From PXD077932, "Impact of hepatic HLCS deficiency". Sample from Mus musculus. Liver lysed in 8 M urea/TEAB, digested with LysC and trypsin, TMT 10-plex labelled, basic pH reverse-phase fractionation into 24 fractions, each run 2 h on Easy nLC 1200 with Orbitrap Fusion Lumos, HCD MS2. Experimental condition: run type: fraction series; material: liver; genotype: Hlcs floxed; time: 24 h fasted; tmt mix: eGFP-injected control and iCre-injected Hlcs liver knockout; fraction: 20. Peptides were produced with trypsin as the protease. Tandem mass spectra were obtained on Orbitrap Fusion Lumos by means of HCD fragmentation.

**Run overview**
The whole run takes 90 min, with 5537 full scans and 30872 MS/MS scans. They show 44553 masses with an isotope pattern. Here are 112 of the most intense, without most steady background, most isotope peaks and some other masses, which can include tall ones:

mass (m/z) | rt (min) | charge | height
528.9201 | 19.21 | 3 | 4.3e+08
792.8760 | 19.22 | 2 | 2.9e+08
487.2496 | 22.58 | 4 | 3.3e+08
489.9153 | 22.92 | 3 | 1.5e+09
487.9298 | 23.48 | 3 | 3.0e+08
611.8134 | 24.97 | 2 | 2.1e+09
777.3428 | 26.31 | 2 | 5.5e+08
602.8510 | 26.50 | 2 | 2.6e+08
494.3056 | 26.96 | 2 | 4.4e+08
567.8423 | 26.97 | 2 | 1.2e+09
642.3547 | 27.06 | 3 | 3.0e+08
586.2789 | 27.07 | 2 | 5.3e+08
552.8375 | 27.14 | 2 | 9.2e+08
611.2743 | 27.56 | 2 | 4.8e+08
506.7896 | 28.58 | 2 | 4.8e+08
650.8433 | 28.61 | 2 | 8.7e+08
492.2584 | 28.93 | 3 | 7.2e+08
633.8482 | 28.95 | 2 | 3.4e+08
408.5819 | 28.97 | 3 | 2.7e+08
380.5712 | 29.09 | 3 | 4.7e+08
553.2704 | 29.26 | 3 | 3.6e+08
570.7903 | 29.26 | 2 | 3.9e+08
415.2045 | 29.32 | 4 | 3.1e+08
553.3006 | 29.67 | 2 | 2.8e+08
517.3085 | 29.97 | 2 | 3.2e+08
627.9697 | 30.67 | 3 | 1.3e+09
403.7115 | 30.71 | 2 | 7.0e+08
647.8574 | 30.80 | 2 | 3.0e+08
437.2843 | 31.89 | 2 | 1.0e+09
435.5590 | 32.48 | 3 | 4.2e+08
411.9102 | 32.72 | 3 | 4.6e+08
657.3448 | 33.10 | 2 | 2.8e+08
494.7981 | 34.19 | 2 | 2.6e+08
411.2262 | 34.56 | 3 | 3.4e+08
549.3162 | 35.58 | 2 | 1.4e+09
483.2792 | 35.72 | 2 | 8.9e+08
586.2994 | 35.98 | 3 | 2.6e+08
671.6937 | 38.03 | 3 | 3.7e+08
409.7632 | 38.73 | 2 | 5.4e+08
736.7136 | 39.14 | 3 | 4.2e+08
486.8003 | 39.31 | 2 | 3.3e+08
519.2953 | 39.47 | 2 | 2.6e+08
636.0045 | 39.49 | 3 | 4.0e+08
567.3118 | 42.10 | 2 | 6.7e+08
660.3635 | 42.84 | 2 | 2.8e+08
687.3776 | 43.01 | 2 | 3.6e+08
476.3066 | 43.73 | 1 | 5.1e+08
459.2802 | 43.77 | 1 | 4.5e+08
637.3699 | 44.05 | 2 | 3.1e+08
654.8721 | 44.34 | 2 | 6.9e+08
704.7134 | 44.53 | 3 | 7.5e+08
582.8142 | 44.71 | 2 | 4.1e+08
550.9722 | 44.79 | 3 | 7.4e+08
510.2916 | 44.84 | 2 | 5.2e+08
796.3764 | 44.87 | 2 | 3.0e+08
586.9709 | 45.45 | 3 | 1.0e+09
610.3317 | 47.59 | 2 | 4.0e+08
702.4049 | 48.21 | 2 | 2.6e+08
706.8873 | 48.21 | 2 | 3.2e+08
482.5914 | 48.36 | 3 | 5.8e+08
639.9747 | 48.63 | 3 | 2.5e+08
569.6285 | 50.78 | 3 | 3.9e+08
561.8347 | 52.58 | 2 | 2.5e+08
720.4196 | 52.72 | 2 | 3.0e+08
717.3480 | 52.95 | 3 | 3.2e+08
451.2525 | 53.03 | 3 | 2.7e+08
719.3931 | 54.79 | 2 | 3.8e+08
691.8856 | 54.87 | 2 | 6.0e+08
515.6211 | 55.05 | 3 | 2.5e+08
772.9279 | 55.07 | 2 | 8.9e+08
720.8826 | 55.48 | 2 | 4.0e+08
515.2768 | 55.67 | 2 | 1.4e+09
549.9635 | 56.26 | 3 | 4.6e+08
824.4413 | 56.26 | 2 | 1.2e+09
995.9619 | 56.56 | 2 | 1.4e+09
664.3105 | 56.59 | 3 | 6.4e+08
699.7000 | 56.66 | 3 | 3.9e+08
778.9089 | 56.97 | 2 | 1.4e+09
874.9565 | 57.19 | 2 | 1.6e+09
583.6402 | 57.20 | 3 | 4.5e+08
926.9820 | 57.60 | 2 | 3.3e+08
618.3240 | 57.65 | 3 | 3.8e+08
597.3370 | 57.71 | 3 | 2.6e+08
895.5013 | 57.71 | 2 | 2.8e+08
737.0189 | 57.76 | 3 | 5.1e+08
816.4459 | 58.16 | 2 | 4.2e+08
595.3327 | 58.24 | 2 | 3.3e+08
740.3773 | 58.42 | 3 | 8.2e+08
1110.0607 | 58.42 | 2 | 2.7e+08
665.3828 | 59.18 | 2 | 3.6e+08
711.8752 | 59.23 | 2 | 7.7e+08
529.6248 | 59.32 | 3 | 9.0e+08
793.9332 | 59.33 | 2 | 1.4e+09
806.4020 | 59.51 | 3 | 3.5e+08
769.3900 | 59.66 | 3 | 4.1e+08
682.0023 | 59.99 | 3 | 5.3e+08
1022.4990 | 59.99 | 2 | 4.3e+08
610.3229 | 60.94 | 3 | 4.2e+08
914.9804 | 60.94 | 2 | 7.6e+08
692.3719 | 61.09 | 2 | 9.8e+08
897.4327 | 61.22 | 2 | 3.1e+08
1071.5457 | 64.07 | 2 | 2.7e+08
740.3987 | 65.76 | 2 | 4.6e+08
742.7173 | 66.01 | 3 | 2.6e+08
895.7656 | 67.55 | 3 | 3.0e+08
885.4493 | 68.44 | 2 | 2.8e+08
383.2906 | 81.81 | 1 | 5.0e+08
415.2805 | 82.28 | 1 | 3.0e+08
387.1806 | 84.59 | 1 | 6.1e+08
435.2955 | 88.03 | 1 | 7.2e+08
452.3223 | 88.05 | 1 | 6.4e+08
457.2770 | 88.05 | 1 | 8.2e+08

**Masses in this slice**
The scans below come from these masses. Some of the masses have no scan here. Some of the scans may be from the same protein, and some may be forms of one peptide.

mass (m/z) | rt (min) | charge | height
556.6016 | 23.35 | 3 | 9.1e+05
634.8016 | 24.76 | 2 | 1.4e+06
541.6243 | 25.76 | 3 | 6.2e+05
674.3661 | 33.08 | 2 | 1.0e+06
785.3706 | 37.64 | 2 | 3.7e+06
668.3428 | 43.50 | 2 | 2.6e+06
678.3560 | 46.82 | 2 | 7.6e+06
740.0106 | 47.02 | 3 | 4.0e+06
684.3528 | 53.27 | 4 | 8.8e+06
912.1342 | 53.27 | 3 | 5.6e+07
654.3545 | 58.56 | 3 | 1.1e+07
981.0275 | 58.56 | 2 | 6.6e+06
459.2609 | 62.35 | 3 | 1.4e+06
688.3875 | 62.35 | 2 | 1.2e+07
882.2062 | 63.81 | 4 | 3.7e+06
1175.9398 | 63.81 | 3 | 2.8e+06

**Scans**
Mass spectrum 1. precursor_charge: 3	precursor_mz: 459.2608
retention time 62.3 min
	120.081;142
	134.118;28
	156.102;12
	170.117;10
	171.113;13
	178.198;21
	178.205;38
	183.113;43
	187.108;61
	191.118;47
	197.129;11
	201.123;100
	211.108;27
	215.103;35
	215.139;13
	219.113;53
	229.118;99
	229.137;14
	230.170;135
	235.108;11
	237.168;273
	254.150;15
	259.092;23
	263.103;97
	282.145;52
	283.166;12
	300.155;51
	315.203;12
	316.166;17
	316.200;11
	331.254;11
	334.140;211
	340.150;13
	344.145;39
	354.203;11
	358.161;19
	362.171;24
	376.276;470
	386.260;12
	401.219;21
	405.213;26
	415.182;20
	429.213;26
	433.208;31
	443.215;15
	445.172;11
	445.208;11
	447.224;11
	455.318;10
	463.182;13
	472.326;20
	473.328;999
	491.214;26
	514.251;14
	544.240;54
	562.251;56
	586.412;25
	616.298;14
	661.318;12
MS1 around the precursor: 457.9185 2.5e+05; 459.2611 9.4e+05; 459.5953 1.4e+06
First choice: EVAFDVEIPK[TMT6plex]
P(correct): 99%
Not ruled out: none in contention
Source protein: Inter-alpha-trypsin inhibitor heavy chain H1 (Itih1, Q61702)
Assigned peaks: 376.276 y1, 473.328 y2, 237.168 y2^2+, 586.412 y3, 229.118 b2, 300.155 b3, 447.224 b4, 562.251 b5, 661.318 b6, 455.318 y2-H2O, 211.108 b2-H2O, 282.145 b3-H2O, 429.213 b4-H2O, 544.240 b5-H2O, 201.123 a2, 171.113 internal VA, 187.108 internal DV-CO, 191.118 internal AF-CO, 215.103 internal DV, 219.113 internal AF, 235.108 internal FD-CO, 263.103 internal FD, 334.140 internal AFD, 344.145 internal DVE, 362.171 internal FDV, 433.208 internal VAFD, 491.214 internal FDVE, 120.081 immonium F, 230.170 tag ion

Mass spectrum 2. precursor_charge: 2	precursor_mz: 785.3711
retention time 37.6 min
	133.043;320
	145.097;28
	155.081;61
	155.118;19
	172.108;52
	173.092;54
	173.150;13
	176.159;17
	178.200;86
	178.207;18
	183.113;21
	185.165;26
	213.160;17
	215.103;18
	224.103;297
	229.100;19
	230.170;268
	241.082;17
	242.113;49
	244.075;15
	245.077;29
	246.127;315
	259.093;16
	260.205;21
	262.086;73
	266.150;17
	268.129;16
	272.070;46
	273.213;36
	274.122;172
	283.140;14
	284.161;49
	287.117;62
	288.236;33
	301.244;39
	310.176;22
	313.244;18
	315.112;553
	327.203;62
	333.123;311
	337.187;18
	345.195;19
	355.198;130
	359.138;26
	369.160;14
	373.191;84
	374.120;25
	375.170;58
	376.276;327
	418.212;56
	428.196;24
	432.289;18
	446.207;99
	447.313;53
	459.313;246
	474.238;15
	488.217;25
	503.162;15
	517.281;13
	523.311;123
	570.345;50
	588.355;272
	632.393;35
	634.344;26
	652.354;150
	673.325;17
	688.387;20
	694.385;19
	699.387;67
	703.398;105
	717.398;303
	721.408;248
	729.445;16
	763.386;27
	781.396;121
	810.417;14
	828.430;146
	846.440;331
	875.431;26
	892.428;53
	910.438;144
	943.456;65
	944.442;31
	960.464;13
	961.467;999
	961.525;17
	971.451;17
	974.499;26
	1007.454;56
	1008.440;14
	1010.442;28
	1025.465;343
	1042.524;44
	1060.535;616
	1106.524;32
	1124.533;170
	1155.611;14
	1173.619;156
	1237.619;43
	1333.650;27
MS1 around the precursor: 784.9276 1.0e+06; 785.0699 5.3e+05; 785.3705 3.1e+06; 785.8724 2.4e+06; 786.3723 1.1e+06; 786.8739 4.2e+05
First choice: ATC[Carbamidomethyl]LVDEEEM[Oxidation]K[TMT6plex]
P(correct): 99%
Not ruled out: none in contention
Source protein: Inter-alpha-trypsin inhibitor heavy chain H1 (Itih1, Q61702)
Assigned peaks: 376.276 y1, 523.311 y2, 652.354 y3, 781.396 y4, 910.438 y5, 1025.465 y6, 1124.533 y7, 1237.619 y8, 173.092 b2, 333.123 b3, 446.207 b4, 459.313 y2-CH4SO, 588.355 y3-CH4SO, 634.344 y3-H2O, 717.398 y4-CH4SO, 763.386 y4-H2O, 846.440 y5-CH4SO, 892.428 y5-H2O, 961.467 y6-CH4SO, 1007.454 y6-H2O, 1008.440 y6-NH3, 1060.535 y7-CH4SO, 1106.524 y7-H2O, 1173.619 y8-CH4SO, 1333.650 y9-CH4SO, 155.081 b2-H2O, 315.112 b3-H2O, 428.196 b4-H2O, 145.097 a2, 418.212 a4, 373.191 internal C[Carbamidomethyl]LV, 374.120 internal DEE, 375.170 internal TC[Carbamidomethyl]L, 474.238 internal TC[Carbamidomethyl]LV, 488.217 internal C[Carbamidomethyl]LVD, 503.162 internal DEEE, 133.043 immonium C(cam), 230.170 tag ion

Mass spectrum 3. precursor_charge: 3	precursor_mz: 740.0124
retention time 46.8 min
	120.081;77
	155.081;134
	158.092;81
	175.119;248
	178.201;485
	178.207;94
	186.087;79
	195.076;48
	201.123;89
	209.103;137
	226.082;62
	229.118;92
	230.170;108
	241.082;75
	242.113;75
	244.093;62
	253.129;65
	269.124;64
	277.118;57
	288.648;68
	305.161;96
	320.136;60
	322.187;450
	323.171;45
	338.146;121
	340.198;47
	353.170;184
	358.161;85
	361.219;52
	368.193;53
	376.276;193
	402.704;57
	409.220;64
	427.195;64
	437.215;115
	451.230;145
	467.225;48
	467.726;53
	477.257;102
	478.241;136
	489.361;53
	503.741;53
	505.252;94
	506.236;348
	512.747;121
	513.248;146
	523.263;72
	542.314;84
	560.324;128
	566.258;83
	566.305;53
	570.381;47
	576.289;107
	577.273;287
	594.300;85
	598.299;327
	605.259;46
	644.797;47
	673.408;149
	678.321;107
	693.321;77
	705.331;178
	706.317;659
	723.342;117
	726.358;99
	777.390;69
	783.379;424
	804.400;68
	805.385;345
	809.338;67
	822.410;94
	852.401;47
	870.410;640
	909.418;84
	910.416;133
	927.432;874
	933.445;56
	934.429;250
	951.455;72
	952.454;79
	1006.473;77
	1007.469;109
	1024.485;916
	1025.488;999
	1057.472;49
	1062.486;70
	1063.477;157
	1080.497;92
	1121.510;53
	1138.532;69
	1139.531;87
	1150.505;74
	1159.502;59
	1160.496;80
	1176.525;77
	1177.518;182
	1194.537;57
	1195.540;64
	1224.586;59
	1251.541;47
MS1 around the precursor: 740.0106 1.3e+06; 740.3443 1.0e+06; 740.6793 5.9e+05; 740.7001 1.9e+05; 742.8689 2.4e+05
First choice: QGTVHAEVEENPGSGQFEFR
P(correct): 99%
Not ruled out: none in contention
Source protein: Mitochondrial import inner membrane translocase subunit Tim21 (Timm21, Q8CCM6)
Assigned peaks: 175.119 y1, 322.187 y2, 451.230 y3, 598.299 y4, 726.358 y5, 783.379 y6, 870.410 y7, 927.432 y8, 1024.485 y9, 512.747 y9^2+, 1138.532 y10, 678.321 y18^3+, 186.087 b2, 523.263 b5, 594.300 b6, 723.342 b7, 822.410 b8, 951.455 b9, 1080.497 b10, 1194.537 b11, 305.161 y2-NH3, 852.401 y7-H2O, 427.195 y7-NH3^2+, 909.418 y8-H2O, 1006.473 y9-H2O, 503.741 y9-H2O^2+, 1121.510 y10-NH3, 269.124 b3-H2O, 368.193 b4-H2O, 505.252 b5-H2O, 506.236 b5-NH3, 253.129 b5-H2O^2+, 576.289 b6-H2O, 577.273 b6-NH3, 288.648 b6-H2O^2+, 705.331 b7-H2O, 706.317 b7-NH3, 353.170 b7-H2O^2+, 804.400 b8-H2O, 805.385 b8-NH3, 402.704 b8-H2O^2+, 933.445 b9-H2O, 934.429 b9-NH3, 467.225 b9-H2O^2+, 1062.486 b10-H2O, 1063.477 b10-NH3, 1176.525 b11-H2O, 1177.518 b11-NH3, 158.092 a2, 566.305 a6, 155.081 internal PG, 201.123 internal TV, 209.103 internal HA, 226.082 internal EN-H2O, 229.118 internal EV, 242.113 internal PGS, 244.093 internal EN, 277.118 internal FE, 320.136 internal HAE-H2O, 338.146 internal HAE, 358.161 internal EVE, 409.220 internal TVHA, 437.215 internal VHAE, 120.081 immonium F, 467.726 b9-H2O^2+ M+1, 513.248 y9^2+ M+1, 952.454 b9 M+1, 1025.488 y9 M+1, 1139.531 y10 M+1, 1195.540 b11 M+1

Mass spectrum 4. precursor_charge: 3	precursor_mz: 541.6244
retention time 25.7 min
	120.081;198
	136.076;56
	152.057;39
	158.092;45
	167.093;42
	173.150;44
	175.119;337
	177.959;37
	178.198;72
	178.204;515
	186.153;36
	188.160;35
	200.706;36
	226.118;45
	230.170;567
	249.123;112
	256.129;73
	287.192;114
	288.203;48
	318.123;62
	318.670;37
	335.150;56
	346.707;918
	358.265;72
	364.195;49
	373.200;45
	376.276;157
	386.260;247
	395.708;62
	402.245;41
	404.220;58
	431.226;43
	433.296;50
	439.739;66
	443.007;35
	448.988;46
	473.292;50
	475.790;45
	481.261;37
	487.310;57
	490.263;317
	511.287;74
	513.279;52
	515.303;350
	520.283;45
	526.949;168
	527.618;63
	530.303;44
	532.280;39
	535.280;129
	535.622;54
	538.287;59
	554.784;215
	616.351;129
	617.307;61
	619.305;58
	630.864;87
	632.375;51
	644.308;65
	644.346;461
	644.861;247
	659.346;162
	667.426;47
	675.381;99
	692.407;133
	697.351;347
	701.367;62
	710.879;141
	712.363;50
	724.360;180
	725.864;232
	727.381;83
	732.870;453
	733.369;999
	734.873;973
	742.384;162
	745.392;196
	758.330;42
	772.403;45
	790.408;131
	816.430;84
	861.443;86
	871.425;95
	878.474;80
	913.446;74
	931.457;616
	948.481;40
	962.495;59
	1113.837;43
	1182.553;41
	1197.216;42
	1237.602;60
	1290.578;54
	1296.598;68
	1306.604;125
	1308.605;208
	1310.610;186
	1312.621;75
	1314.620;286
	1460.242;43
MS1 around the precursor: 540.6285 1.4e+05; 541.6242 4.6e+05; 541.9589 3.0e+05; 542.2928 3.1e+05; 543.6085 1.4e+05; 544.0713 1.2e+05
First choice: [TMT6plex]-GVEETADK[TMT6plex]C[Carbamidomethyl]R
P(correct): 99%
Not ruled out: none in contention
Source protein: 17-beta-hydroxysteroid dehydrogenase 13 (Hsd17b13, Q8VCR2)
Assigned peaks: 175.119 y1, 335.150 y2, 692.407 y3, 346.707 y3^2+, 404.220 y4^2+, 878.474 y5, 439.739 y5^2+, 490.263 y6^2+, 554.784 y7^2+, 1237.602 y8, 619.305 y8^2+, 287.192 b1, 386.260 b2, 515.303 b3, 644.346 b4, 745.392 b5, 816.430 b6, 931.457 b7, 644.861 b8^2+, 158.092 y1-NH3, 318.123 y2-NH3, 675.381 y3-NH3, 790.408 y4-NH3, 395.708 y4-NH3^2+, 861.443 y5-NH3, 431.226 y5-NH3^2+, 962.495 y6-NH3, 481.261 y6-H2O^2+, 727.381 b5-H2O, 913.446 b7-H2O, 358.265 a2, 487.310 a3, 616.351 a4, 535.622 prec-H2O^3+, 230.170 tag ion

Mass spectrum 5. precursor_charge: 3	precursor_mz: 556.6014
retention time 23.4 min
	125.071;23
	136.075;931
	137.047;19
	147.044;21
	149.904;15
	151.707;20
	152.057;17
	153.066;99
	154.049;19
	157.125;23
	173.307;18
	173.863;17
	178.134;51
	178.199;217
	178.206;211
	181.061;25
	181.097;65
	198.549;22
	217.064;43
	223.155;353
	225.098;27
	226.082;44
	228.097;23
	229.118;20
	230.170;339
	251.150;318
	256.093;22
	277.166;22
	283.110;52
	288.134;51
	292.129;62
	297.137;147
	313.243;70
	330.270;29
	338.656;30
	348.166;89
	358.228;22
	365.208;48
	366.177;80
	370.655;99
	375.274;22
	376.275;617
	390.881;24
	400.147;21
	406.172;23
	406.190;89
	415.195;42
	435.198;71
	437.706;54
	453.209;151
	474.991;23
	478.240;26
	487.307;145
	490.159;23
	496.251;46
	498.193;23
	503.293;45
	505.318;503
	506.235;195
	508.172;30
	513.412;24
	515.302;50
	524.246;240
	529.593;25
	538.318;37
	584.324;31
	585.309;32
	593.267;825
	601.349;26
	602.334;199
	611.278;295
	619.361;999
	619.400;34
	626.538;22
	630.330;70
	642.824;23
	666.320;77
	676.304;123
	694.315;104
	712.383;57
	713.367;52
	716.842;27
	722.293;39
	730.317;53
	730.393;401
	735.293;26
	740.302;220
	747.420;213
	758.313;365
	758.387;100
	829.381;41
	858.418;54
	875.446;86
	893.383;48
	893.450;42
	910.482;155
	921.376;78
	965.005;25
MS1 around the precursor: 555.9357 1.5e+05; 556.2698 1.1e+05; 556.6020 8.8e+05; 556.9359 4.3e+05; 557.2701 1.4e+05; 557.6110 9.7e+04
First choice: HIDSASM[Oxidation]YQNEK[TMT6plex]
P(correct): 99%
Not ruled out: none in contention
Source protein: Estradiol 17 beta-dehydrogenase 5 (Akr1c6, P70694)
Assigned peaks: 376.275 y1, 505.318 y2, 619.361 y3, 747.420 y4, 910.482 y5, 251.150 b2, 366.177 b3, 453.209 b4, 524.246 b5, 611.278 b6, 758.313 b7, 921.376 b8, 487.307 y2-H2O, 601.349 y3-H2O, 602.334 y3-NH3, 730.393 y4-NH3, 365.208 y4-H2O^2+, 893.450 y5-NH3, 348.166 b3-H2O, 435.198 b4-H2O, 506.235 b5-H2O, 593.267 b6-H2O, 297.137 b6-H2O^2+, 694.315 b7-CH4SO, 740.302 b7-H2O, 370.655 b7-H2O^2+, 223.155 a2, 496.251 a5, 730.317 a7, 893.383 a8, 229.118 internal ID, 292.129 internal YQ, 406.172 internal YQN, 136.075 immonium Y, 230.170 tag ion

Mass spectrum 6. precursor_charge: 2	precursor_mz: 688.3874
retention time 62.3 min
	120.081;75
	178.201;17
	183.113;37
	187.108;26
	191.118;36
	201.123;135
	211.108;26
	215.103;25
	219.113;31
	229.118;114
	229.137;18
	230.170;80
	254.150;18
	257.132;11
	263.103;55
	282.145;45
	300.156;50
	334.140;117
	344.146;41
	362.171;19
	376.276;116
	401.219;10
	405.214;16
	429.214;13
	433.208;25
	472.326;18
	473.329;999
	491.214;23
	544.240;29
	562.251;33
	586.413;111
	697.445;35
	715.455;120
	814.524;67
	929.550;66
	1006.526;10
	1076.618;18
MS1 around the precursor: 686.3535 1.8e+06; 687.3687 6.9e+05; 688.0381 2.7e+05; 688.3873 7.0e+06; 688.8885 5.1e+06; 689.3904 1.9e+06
The same neutral mass as scan 1, at another charge and at about the same time. Recurring here: scan 1's b2, b3, b5, y1, y2 and y3.
First choice: EVAFDVEIPK[TMT6plex]
P(correct): 99%
Not ruled out: none in contention
Source protein: Inter-alpha-trypsin inhibitor heavy chain H1 (Itih1, Q61702)
Assigned peaks: 376.276 y1, 473.329 y2, 586.413 y3, 715.455 y4, 814.524 y5, 929.550 y6, 1076.618 y7, 229.118 b2, 300.156 b3, 562.251 b5, 697.445 y4-H2O, 211.108 b2-H2O, 282.145 b3-H2O, 429.214 b4-H2O, 544.240 b5-H2O, 201.123 a2, 187.108 internal DV-CO, 191.118 internal AF-CO, 215.103 internal DV, 219.113 internal AF, 263.103 internal FD, 334.140 internal AFD, 344.146 internal DVE, 362.171 internal FDV, 433.208 internal VAFD, 491.214 internal FDVE, 120.081 immonium F, 230.170 tag ion

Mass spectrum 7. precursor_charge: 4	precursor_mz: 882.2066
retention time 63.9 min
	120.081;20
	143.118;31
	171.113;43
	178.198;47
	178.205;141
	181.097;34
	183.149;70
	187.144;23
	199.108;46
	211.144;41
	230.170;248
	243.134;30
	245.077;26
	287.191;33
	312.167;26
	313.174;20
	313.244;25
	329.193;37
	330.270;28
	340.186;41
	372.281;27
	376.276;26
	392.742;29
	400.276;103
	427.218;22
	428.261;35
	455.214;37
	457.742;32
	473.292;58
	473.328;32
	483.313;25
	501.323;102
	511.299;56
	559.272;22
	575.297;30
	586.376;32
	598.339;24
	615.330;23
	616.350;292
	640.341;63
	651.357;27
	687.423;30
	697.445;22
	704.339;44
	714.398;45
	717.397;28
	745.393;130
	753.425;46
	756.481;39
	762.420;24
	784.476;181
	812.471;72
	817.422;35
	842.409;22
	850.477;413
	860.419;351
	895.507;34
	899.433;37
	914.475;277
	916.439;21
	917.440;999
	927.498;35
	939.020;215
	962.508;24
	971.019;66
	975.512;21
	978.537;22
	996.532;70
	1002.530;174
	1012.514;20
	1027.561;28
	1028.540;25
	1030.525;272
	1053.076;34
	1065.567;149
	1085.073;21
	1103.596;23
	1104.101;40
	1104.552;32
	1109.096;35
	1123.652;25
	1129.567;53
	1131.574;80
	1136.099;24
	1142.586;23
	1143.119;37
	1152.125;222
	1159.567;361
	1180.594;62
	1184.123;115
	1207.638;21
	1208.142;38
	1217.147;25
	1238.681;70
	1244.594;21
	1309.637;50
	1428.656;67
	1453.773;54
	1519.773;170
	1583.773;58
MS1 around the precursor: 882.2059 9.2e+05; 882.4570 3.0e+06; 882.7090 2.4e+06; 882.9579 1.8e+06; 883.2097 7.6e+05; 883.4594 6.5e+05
First choice: [TMT6plex]-GLTDEDGLEPTIDK[TMT6plex]PLEDSQPLEM[Oxidation]VGPR
P(correct): 99%
Not ruled out: none in contention
Source protein: Inter-alpha-trypsin inhibitor heavy chain H1 (Itih1, Q61702)
Assigned peaks: 329.193 y3, 428.261 y4, 575.297 y5, 704.339 y6, 817.422 y7, 914.475 y8, 457.742 y8^2+, 1129.567 y10, 1244.594 y11, 1583.773 y14, 971.019 y15^2+, 1028.540 y16^2+, 1085.073 y17^2+, 1184.123 y19^2+, 287.191 b1, 400.276 b2, 501.323 b3, 616.350 b4, 745.393 b5, 860.419 b6, 917.440 b7, 1030.525 b8, 1159.567 b9, 312.167 y3-NH3, 511.299 y5-CH4SO, 640.341 y6-CH4SO, 753.425 y7-CH4SO, 850.477 y8-CH4SO, 978.537 y9-CH4SO, 1065.567 y10-CH4SO, 1180.594 y11-CH4SO, 1309.637 y12-CH4SO, 1519.773 y14-CH4SO, 939.020 y15-CH4SO^2+, 962.508 y15-NH3^2+, 996.532 y16-CH4SO^2+, 1053.076 y17-CH4SO^2+, 1152.125 y19-CH4SO^2+, 483.313 b3-H2O, 598.339 b4-H2O, 842.409 b6-H2O, 899.433 b7-H2O, 1012.514 b8-H2O, 372.281 a2, 473.328 a3, 717.397 a5, 1002.530 a8, 1131.574 a9, 143.118 internal GL-CO, 171.113 internal GL, 181.097 internal PT-H2O, 183.149 internal PL-CO, 199.108 internal PT, 211.144 internal PL, 243.134 internal LE, 245.077 internal DE, 340.186 internal LEP, 427.218 internal PTID, 455.214 internal PLED, 473.292 internal DK[TMT6plex], 586.376 internal IDK[TMT6plex], 687.423 internal TIDK[TMT6plex], 697.445 internal K[TMT6plex]PLE, 784.476 internal PTIDK[TMT6plex], 230.170 tag ion
Looks chimeric with: [TMT6plex]-GAQEVFNELPC[Carbamidomethyl]EYVEPHELR/3 at m/z 882.43, with 615.330 b4, 651.357 y5, 714.398 b5, 975.512 b7, 1104.552 b8, 1428.656 y11

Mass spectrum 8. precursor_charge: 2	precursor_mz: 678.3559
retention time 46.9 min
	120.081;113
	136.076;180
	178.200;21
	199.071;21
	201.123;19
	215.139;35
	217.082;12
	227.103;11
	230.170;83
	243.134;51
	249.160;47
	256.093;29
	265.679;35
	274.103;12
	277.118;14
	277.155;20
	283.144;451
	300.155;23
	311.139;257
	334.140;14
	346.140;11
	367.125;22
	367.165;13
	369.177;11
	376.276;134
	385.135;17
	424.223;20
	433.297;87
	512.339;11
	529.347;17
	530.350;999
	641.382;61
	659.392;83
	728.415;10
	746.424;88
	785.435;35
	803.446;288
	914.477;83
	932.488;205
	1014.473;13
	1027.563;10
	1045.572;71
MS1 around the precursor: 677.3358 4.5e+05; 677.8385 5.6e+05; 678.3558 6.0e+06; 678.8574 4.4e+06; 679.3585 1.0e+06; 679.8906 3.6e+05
First choice: FYIEGSEPGK[TMT6plex]
P(correct): 99%
Not ruled out: none in contention
Source protein: Mitochondrial import inner membrane translocase subunit Tim21 (Timm21, Q8CCM6)
Assigned peaks: 376.276 y1, 433.297 y2, 530.350 y3, 659.392 y4, 746.424 y5, 803.446 y6, 932.488 y7, 1045.572 y8, 311.139 b2, 424.223 b3, 512.339 y3-H2O, 641.382 y4-H2O, 728.415 y5-H2O, 785.435 y6-H2O, 914.477 y7-H2O, 1027.563 y8-H2O, 283.144 a2, 199.071 internal SE-H2O, 215.139 internal IE-CO, 217.082 internal SE, 227.103 internal EP, 243.134 internal IE, 249.160 internal YI-CO, 256.093 internal EGS-H2O, 274.103 internal EGS, 277.155 internal YI, 300.155 internal IEG, 120.081 immonium F, 136.076 immonium Y, 230.170 tag ion

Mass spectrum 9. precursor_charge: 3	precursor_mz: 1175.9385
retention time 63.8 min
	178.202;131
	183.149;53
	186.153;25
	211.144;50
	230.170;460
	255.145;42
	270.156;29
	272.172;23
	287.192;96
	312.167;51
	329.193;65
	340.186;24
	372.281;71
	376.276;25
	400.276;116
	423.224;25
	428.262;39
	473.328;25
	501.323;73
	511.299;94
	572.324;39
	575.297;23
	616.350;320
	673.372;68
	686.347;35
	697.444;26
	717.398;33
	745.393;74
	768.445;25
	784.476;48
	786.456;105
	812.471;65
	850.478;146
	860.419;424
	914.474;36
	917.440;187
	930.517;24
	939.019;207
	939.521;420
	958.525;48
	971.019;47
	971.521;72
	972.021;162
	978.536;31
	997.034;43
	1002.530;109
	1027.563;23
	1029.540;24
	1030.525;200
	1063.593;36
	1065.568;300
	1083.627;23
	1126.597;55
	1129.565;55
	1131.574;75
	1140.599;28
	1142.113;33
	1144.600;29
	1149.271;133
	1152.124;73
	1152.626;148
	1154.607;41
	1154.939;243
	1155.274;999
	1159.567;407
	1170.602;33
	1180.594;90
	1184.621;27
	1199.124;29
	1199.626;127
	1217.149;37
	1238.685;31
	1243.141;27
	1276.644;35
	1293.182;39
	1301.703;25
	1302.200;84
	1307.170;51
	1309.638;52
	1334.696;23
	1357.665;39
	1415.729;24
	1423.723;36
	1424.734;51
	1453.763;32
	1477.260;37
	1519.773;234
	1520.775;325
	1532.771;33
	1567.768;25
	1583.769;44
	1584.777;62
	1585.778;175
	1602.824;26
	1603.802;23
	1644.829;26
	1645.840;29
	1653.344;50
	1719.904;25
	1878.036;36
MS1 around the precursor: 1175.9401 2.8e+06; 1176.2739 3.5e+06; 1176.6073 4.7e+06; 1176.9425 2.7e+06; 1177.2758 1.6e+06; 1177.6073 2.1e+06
The same neutral mass as scan 7, at another charge and at about the same time. The peaks in common include scan 7's b9, y3, y4, y5, y8, y10, y14 and y15^2+.
First choice: [TMT6plex]-GLTDEDGLEPTIDK[TMT6plex]PLEDSQPLEM[Oxidation]VGPR
P(correct): 99%
Not ruled out: none in contention
Source protein: Inter-alpha-trypsin inhibitor heavy chain H1 (Itih1, Q61702)
Assigned peaks: 272.172 y2, 329.193 y3, 428.262 y4, 575.297 y5, 914.474 y8, 1129.565 y10, 1583.769 y14, 971.019 y15^2+, 287.192 b1, 400.276 b2, 501.323 b3, 616.350 b4, 745.393 b5, 860.419 b6, 917.440 b7, 1030.525 b8, 1159.567 b9, 1357.665 b11, 1585.778 b13, 972.021 b14^2+, 1199.124 b18^2+, 255.145 y2-NH3, 312.167 y3-NH3, 511.299 y5-CH4SO, 850.478 y8-CH4SO, 978.536 y9-CH4SO, 1065.568 y10-CH4SO, 1180.594 y11-CH4SO, 1309.638 y12-CH4SO, 1519.773 y14-CH4SO, 939.019 y15-CH4SO^2+, 1126.597 y18-H2O^2+, 1567.768 b13-H2O, 372.281 a2, 473.328 a3, 717.398 a5, 1002.530 a8, 1131.574 a9, 1154.607 prec-CH4SO^3+, 340.186 internal LEP, 697.444 internal K[TMT6plex]PLE, 784.476 internal PTIDK[TMT6plex], 230.170 tag ion, 939.521 y15-CH4SO^2+ M+1, 971.521 y15^2+ M+1, 1520.775 y14-CH4SO M+1, 1584.777 y14 M+1

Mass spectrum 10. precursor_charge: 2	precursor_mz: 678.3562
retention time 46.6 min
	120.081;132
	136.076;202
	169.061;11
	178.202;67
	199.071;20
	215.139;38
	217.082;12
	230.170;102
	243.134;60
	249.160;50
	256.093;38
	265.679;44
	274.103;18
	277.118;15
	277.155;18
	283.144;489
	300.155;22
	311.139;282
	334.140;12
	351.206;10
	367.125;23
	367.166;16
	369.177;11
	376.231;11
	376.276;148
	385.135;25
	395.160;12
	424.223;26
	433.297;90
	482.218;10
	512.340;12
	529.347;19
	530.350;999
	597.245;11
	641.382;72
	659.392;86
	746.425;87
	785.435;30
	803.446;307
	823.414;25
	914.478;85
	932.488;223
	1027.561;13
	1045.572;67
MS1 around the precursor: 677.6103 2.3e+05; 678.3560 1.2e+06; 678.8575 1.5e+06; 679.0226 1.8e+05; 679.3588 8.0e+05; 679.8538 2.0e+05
The same precursor as scan 8 and at about the same time. The peaks in common include that scan's y1, y2, y3, y4, y5, y6, y7 and y8.
First choice: FYIEGSEPGK[TMT6plex]
P(correct): 99%
Not ruled out: none in contention
Source protein: Mitochondrial import inner membrane translocase subunit Tim21 (Timm21, Q8CCM6)
Assigned peaks: 376.276 y1, 433.297 y2, 530.350 y3, 659.392 y4, 746.425 y5, 803.446 y6, 932.488 y7, 1045.572 y8, 311.139 b2, 424.223 b3, 512.340 y3-H2O, 641.382 y4-H2O, 785.435 y6-H2O, 914.478 y7-H2O, 1027.561 y8-H2O, 283.144 a2, 199.071 internal SE-H2O, 215.139 internal IE-CO, 217.082 internal SE, 243.134 internal IE, 249.160 internal YI-CO, 256.093 internal EGS-H2O, 274.103 internal EGS, 277.155 internal YI, 300.155 internal IEG, 120.081 immonium F, 136.076 immonium Y, 230.170 tag ion

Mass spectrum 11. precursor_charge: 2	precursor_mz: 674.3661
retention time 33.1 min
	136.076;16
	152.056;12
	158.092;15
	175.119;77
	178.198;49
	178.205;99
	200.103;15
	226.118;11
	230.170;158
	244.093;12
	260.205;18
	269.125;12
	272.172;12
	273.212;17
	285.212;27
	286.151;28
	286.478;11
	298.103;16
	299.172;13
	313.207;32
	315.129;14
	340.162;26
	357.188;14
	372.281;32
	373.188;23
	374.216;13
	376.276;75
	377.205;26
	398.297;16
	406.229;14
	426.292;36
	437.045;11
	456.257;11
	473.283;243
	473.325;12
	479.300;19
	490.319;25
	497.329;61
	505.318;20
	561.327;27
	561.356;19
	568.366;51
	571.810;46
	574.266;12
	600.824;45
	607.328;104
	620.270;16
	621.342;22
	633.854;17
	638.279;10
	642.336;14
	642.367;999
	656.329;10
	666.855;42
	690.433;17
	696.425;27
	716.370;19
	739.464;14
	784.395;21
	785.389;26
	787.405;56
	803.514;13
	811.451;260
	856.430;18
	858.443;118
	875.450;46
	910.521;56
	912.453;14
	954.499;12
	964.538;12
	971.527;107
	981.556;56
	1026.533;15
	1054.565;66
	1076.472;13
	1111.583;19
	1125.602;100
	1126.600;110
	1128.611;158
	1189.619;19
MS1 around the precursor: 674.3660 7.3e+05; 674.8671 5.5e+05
First choice: [TMT6plex]-M[Oxidation]LAAQDVAQR
P(correct): 99%
Not ruled out: none in contention
Source protein: Small ribosomal subunit protein uS11 (Rps14, P62264)
Assigned peaks: 175.119 y1, 374.216 y3, 473.283 y4, 716.370 y6, 787.405 y7, 858.443 y8, 971.527 y9, 377.205 b1, 561.327 b3, 875.450 b6, 158.092 y1-NH3, 286.151 y2-NH3, 357.188 y3-NH3, 456.257 y4-NH3, 954.499 y9-NH3, 426.292 b2-CH4SO, 497.329 b3-CH4SO, 568.366 b4-CH4SO, 696.425 b5-CH4SO, 811.451 b6-CH4SO, 910.521 b7-CH4SO, 981.556 b8-CH4SO, 642.367 prec-CH4SO^2+, 230.170 tag ion

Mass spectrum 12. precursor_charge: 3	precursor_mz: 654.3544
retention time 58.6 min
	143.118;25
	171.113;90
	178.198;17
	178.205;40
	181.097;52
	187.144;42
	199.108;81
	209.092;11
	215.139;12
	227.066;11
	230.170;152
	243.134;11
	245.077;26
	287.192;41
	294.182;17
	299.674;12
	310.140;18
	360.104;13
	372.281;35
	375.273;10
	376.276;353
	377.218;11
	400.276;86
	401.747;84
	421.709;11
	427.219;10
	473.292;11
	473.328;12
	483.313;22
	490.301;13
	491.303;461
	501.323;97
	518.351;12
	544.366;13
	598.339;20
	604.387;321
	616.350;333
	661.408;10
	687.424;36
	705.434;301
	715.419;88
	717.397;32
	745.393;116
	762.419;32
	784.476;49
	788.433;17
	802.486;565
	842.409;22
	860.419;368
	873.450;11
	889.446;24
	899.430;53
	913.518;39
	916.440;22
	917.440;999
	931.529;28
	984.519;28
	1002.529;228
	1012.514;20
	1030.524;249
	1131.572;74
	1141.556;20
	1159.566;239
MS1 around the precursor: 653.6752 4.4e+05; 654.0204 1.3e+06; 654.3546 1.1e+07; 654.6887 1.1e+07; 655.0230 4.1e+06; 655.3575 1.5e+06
Against scan 9, the neutral mass is about 1564.75 Da lighter. Recurring here: that scan's b2, b3, b4, b5, b6, b7, b8 and b9.
First choice: [TMT6plex]-GLTDEDGLEPTIDK[TMT6plex]
P(correct): 99%
Not ruled out: none in contention
Source protein: Inter-alpha-trypsin inhibitor heavy chain H1 (Itih1, Q61702)
Assigned peaks: 376.276 y1, 491.303 y2, 604.387 y3, 705.434 y4, 802.486 y5, 401.747 y5^2+, 931.529 y6, 287.192 b1, 400.276 b2, 501.323 b3, 616.350 b4, 745.393 b5, 860.419 b6, 917.440 b7, 1030.524 b8, 1159.566 b9, 473.292 y2-H2O, 294.182 y3-NH3^2+, 687.424 y4-H2O, 784.476 y5-H2O, 913.518 y6-H2O, 483.313 b3-H2O, 598.339 b4-H2O, 842.409 b6-H2O, 899.430 b7-H2O, 1012.514 b8-H2O, 1141.556 b9-H2O, 372.281 a2, 473.328 a3, 717.397 a5, 889.446 a7, 1002.529 a8, 1131.572 a9, 143.118 internal GL-CO, 171.113 internal GL, 181.097 internal PT-H2O, 187.144 internal LT-CO, 199.108 internal PT, 215.139 internal LT, 227.066 internal DE-H2O, 243.134 internal LE, 245.077 internal DE, 360.104 internal DED, 427.219 internal PTID, 230.170 tag ion

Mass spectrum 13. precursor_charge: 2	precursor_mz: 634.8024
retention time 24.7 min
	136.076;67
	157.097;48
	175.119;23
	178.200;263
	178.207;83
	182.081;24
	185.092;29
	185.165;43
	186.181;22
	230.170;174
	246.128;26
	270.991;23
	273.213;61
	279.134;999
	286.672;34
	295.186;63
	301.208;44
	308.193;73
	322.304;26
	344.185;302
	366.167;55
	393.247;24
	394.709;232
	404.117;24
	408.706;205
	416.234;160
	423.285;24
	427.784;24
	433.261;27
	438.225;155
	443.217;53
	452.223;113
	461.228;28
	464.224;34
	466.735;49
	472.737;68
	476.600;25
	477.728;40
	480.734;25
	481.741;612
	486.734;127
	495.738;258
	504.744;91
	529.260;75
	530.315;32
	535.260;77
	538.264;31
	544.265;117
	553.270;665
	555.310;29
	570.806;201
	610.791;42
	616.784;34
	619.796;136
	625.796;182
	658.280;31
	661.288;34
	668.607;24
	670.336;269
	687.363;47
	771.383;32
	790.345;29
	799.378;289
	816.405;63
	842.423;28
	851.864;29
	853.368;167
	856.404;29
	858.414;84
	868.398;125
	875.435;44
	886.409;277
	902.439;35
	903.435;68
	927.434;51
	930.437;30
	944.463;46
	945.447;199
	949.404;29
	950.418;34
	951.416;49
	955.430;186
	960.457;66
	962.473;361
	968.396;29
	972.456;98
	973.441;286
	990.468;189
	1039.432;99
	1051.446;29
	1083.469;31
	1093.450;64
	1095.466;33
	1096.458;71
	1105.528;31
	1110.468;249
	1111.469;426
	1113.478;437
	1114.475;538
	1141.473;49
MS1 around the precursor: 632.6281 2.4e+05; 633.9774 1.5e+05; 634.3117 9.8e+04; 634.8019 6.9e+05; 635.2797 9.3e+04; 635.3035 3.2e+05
First choice: [TMT6plex]-ADRDESSPY
P(correct): 99%
Not ruled out: none in contention
Source protein: Small ribosomal subunit protein uS11 (Rps14, P62264)
Assigned peaks: 182.081 y1, 279.134 y2, 366.167 y3, 853.368 y7, 968.396 y8, 301.208 b1, 416.234 b2, 687.363 b4, 344.185 b4^2+, 816.405 b5, 408.706 b5^2+, 903.435 b6, 452.223 b6^2+, 990.468 b7, 495.738 b7^2+, 544.265 b8^2+, 555.310 b3-NH3, 670.336 b4-NH3, 799.378 b5-NH3, 886.409 b6-NH3, 443.217 b6-H2O^2+, 972.456 b7-H2O, 973.441 b7-NH3, 486.734 b7-H2O^2+, 535.260 b8-H2O^2+, 273.213 a1, 962.473 a7, 625.796 prec-H2O^2+, 136.076 immonium Y, 230.170 tag ion

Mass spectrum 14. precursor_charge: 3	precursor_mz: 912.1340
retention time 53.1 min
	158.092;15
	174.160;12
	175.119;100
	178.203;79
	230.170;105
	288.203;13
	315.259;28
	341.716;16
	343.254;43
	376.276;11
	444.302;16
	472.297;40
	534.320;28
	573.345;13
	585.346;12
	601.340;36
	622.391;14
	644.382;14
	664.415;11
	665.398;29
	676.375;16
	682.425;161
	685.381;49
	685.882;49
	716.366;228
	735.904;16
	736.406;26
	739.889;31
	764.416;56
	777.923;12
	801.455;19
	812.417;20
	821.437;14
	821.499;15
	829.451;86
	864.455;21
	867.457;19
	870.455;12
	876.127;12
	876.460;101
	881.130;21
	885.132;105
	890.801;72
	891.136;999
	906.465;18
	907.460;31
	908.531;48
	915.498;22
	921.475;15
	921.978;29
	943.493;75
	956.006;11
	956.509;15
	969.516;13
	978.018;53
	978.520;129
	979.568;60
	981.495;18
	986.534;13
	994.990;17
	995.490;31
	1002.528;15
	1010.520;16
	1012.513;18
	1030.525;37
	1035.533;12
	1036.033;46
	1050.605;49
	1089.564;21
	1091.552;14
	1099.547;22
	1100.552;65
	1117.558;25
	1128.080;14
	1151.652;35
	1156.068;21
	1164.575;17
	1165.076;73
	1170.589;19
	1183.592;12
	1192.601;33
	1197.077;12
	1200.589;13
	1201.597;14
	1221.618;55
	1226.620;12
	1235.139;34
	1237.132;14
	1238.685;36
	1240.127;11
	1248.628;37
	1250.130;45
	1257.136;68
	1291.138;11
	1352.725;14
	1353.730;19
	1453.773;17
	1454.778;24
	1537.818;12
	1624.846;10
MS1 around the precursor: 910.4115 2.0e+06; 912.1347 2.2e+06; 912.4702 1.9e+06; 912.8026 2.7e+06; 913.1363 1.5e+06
First choice: [TMT6plex]-LEEDINSSM[Oxidation]TNSTAASRPPVTLR
P(correct): 99%
Not ruled out: none in contention
Source protein: Poly(rC)-binding protein 1 (Pcbp1, P60335)
Assigned peaks: 175.119 y1, 288.203 y2, 682.425 y6, 341.716 y6^2+, 534.320 y10^2+, 685.381 y13^2+, 735.904 y14^2+, 343.254 b1, 472.297 b2, 601.340 b3, 716.366 b4, 829.451 b5, 943.493 b6, 1030.525 b7, 1117.558 b8, 158.092 y1-NH3, 664.415 y6-H2O, 665.398 y6-NH3, 821.499 y7-NH3, 908.531 y8-NH3, 979.568 y9-NH3, 1050.605 y10-NH3, 1151.652 y11-NH3, 1238.685 y12-NH3, 1352.725 y13-NH3, 676.375 y13-H2O^2+, 1453.773 y14-NH3, 1012.513 b7-H2O, 1099.547 b8-H2O, 1200.589 b9-CH4SO, 1164.575 b20-H2O^2+, 315.259 a1, 444.302 a2, 573.345 a3, 801.455 a5, 915.498 a6, 1002.528 a7, 1089.564 a8, 890.801 prec-CH4SO^3+, 906.465 prec-NH3^3+, 230.170 tag ion, 685.882 y13^2+ M+1, 736.406 y14^2+ M+1, 1201.597 b9-CH4SO M+1, 1353.730 y13-NH3 M+1, 1454.778 y14-NH3 M+1

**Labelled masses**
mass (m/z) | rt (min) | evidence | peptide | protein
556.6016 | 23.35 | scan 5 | HIDSASM[Oxidation]YQNEK[TMT6plex] | Akr1c6
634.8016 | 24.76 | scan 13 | [TMT6plex]-ADRDESSPY | Rps14
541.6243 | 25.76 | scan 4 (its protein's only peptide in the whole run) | [TMT6plex]-GVEETADK[TMT6plex]C[Carbamidomethyl]R | Hsd17b13 (rests on one peptide)
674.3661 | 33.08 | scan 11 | [TMT6plex]-M[Oxidation]LAAQDVAQR | Rps14
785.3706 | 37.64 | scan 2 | ATC[Carbamidomethyl]LVDEEEM[Oxidation]K[TMT6plex] | Itih1
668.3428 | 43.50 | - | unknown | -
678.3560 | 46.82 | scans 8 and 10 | FYIEGSEPGK[TMT6plex] | Timm21
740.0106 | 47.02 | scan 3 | QGTVHAEVEENPGSGQFEFR | Timm21
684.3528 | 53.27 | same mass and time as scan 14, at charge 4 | [TMT6plex]-LEEDINSSM[Oxidation]TNSTAASRPPVTLR | Pcbp1
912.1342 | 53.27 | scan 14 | [TMT6plex]-LEEDINSSM[Oxidation]TNSTAASRPPVTLR | Pcbp1
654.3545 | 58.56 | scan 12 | [TMT6plex]-GLTDEDGLEPTIDK[TMT6plex] | Itih1
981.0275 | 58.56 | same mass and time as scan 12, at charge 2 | [TMT6plex]-GLTDEDGLEPTIDK[TMT6plex] | Itih1
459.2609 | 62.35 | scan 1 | EVAFDVEIPK[TMT6plex] | Itih1
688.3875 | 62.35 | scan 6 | EVAFDVEIPK[TMT6plex] | Itih1
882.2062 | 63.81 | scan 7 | [TMT6plex]-GLTDEDGLEPTIDK[TMT6plex]PLEDSQPLEM[Oxidation]VGPR | Itih1
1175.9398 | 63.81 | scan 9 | [TMT6plex]-GLTDEDGLEPTIDK[TMT6plex]PLEDSQPLEM[Oxidation]VGPR | Itih1

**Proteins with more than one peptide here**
- Scans 1, 2, 6, 7, 9 and 12: 4 peptides of Inter-alpha-trypsin inhibitor heavy chain H1 (Itih1, Q61702). These scans cover residues 81-90, 535-545 and 610-637 of its 907 residues.
- Scans 3, 8 and 10: 2 peptides of Mitochondrial import inner membrane translocase subunit Tim21 (Timm21, Q8CCM6). These scans cover residues 193-222 of its 244 residues.
- Scans 11 and 13: 2 peptides of Small ribosomal subunit protein uS11 (Rps14, P62264). These scans cover residues 64-72 and 75-84 of its 151 residues.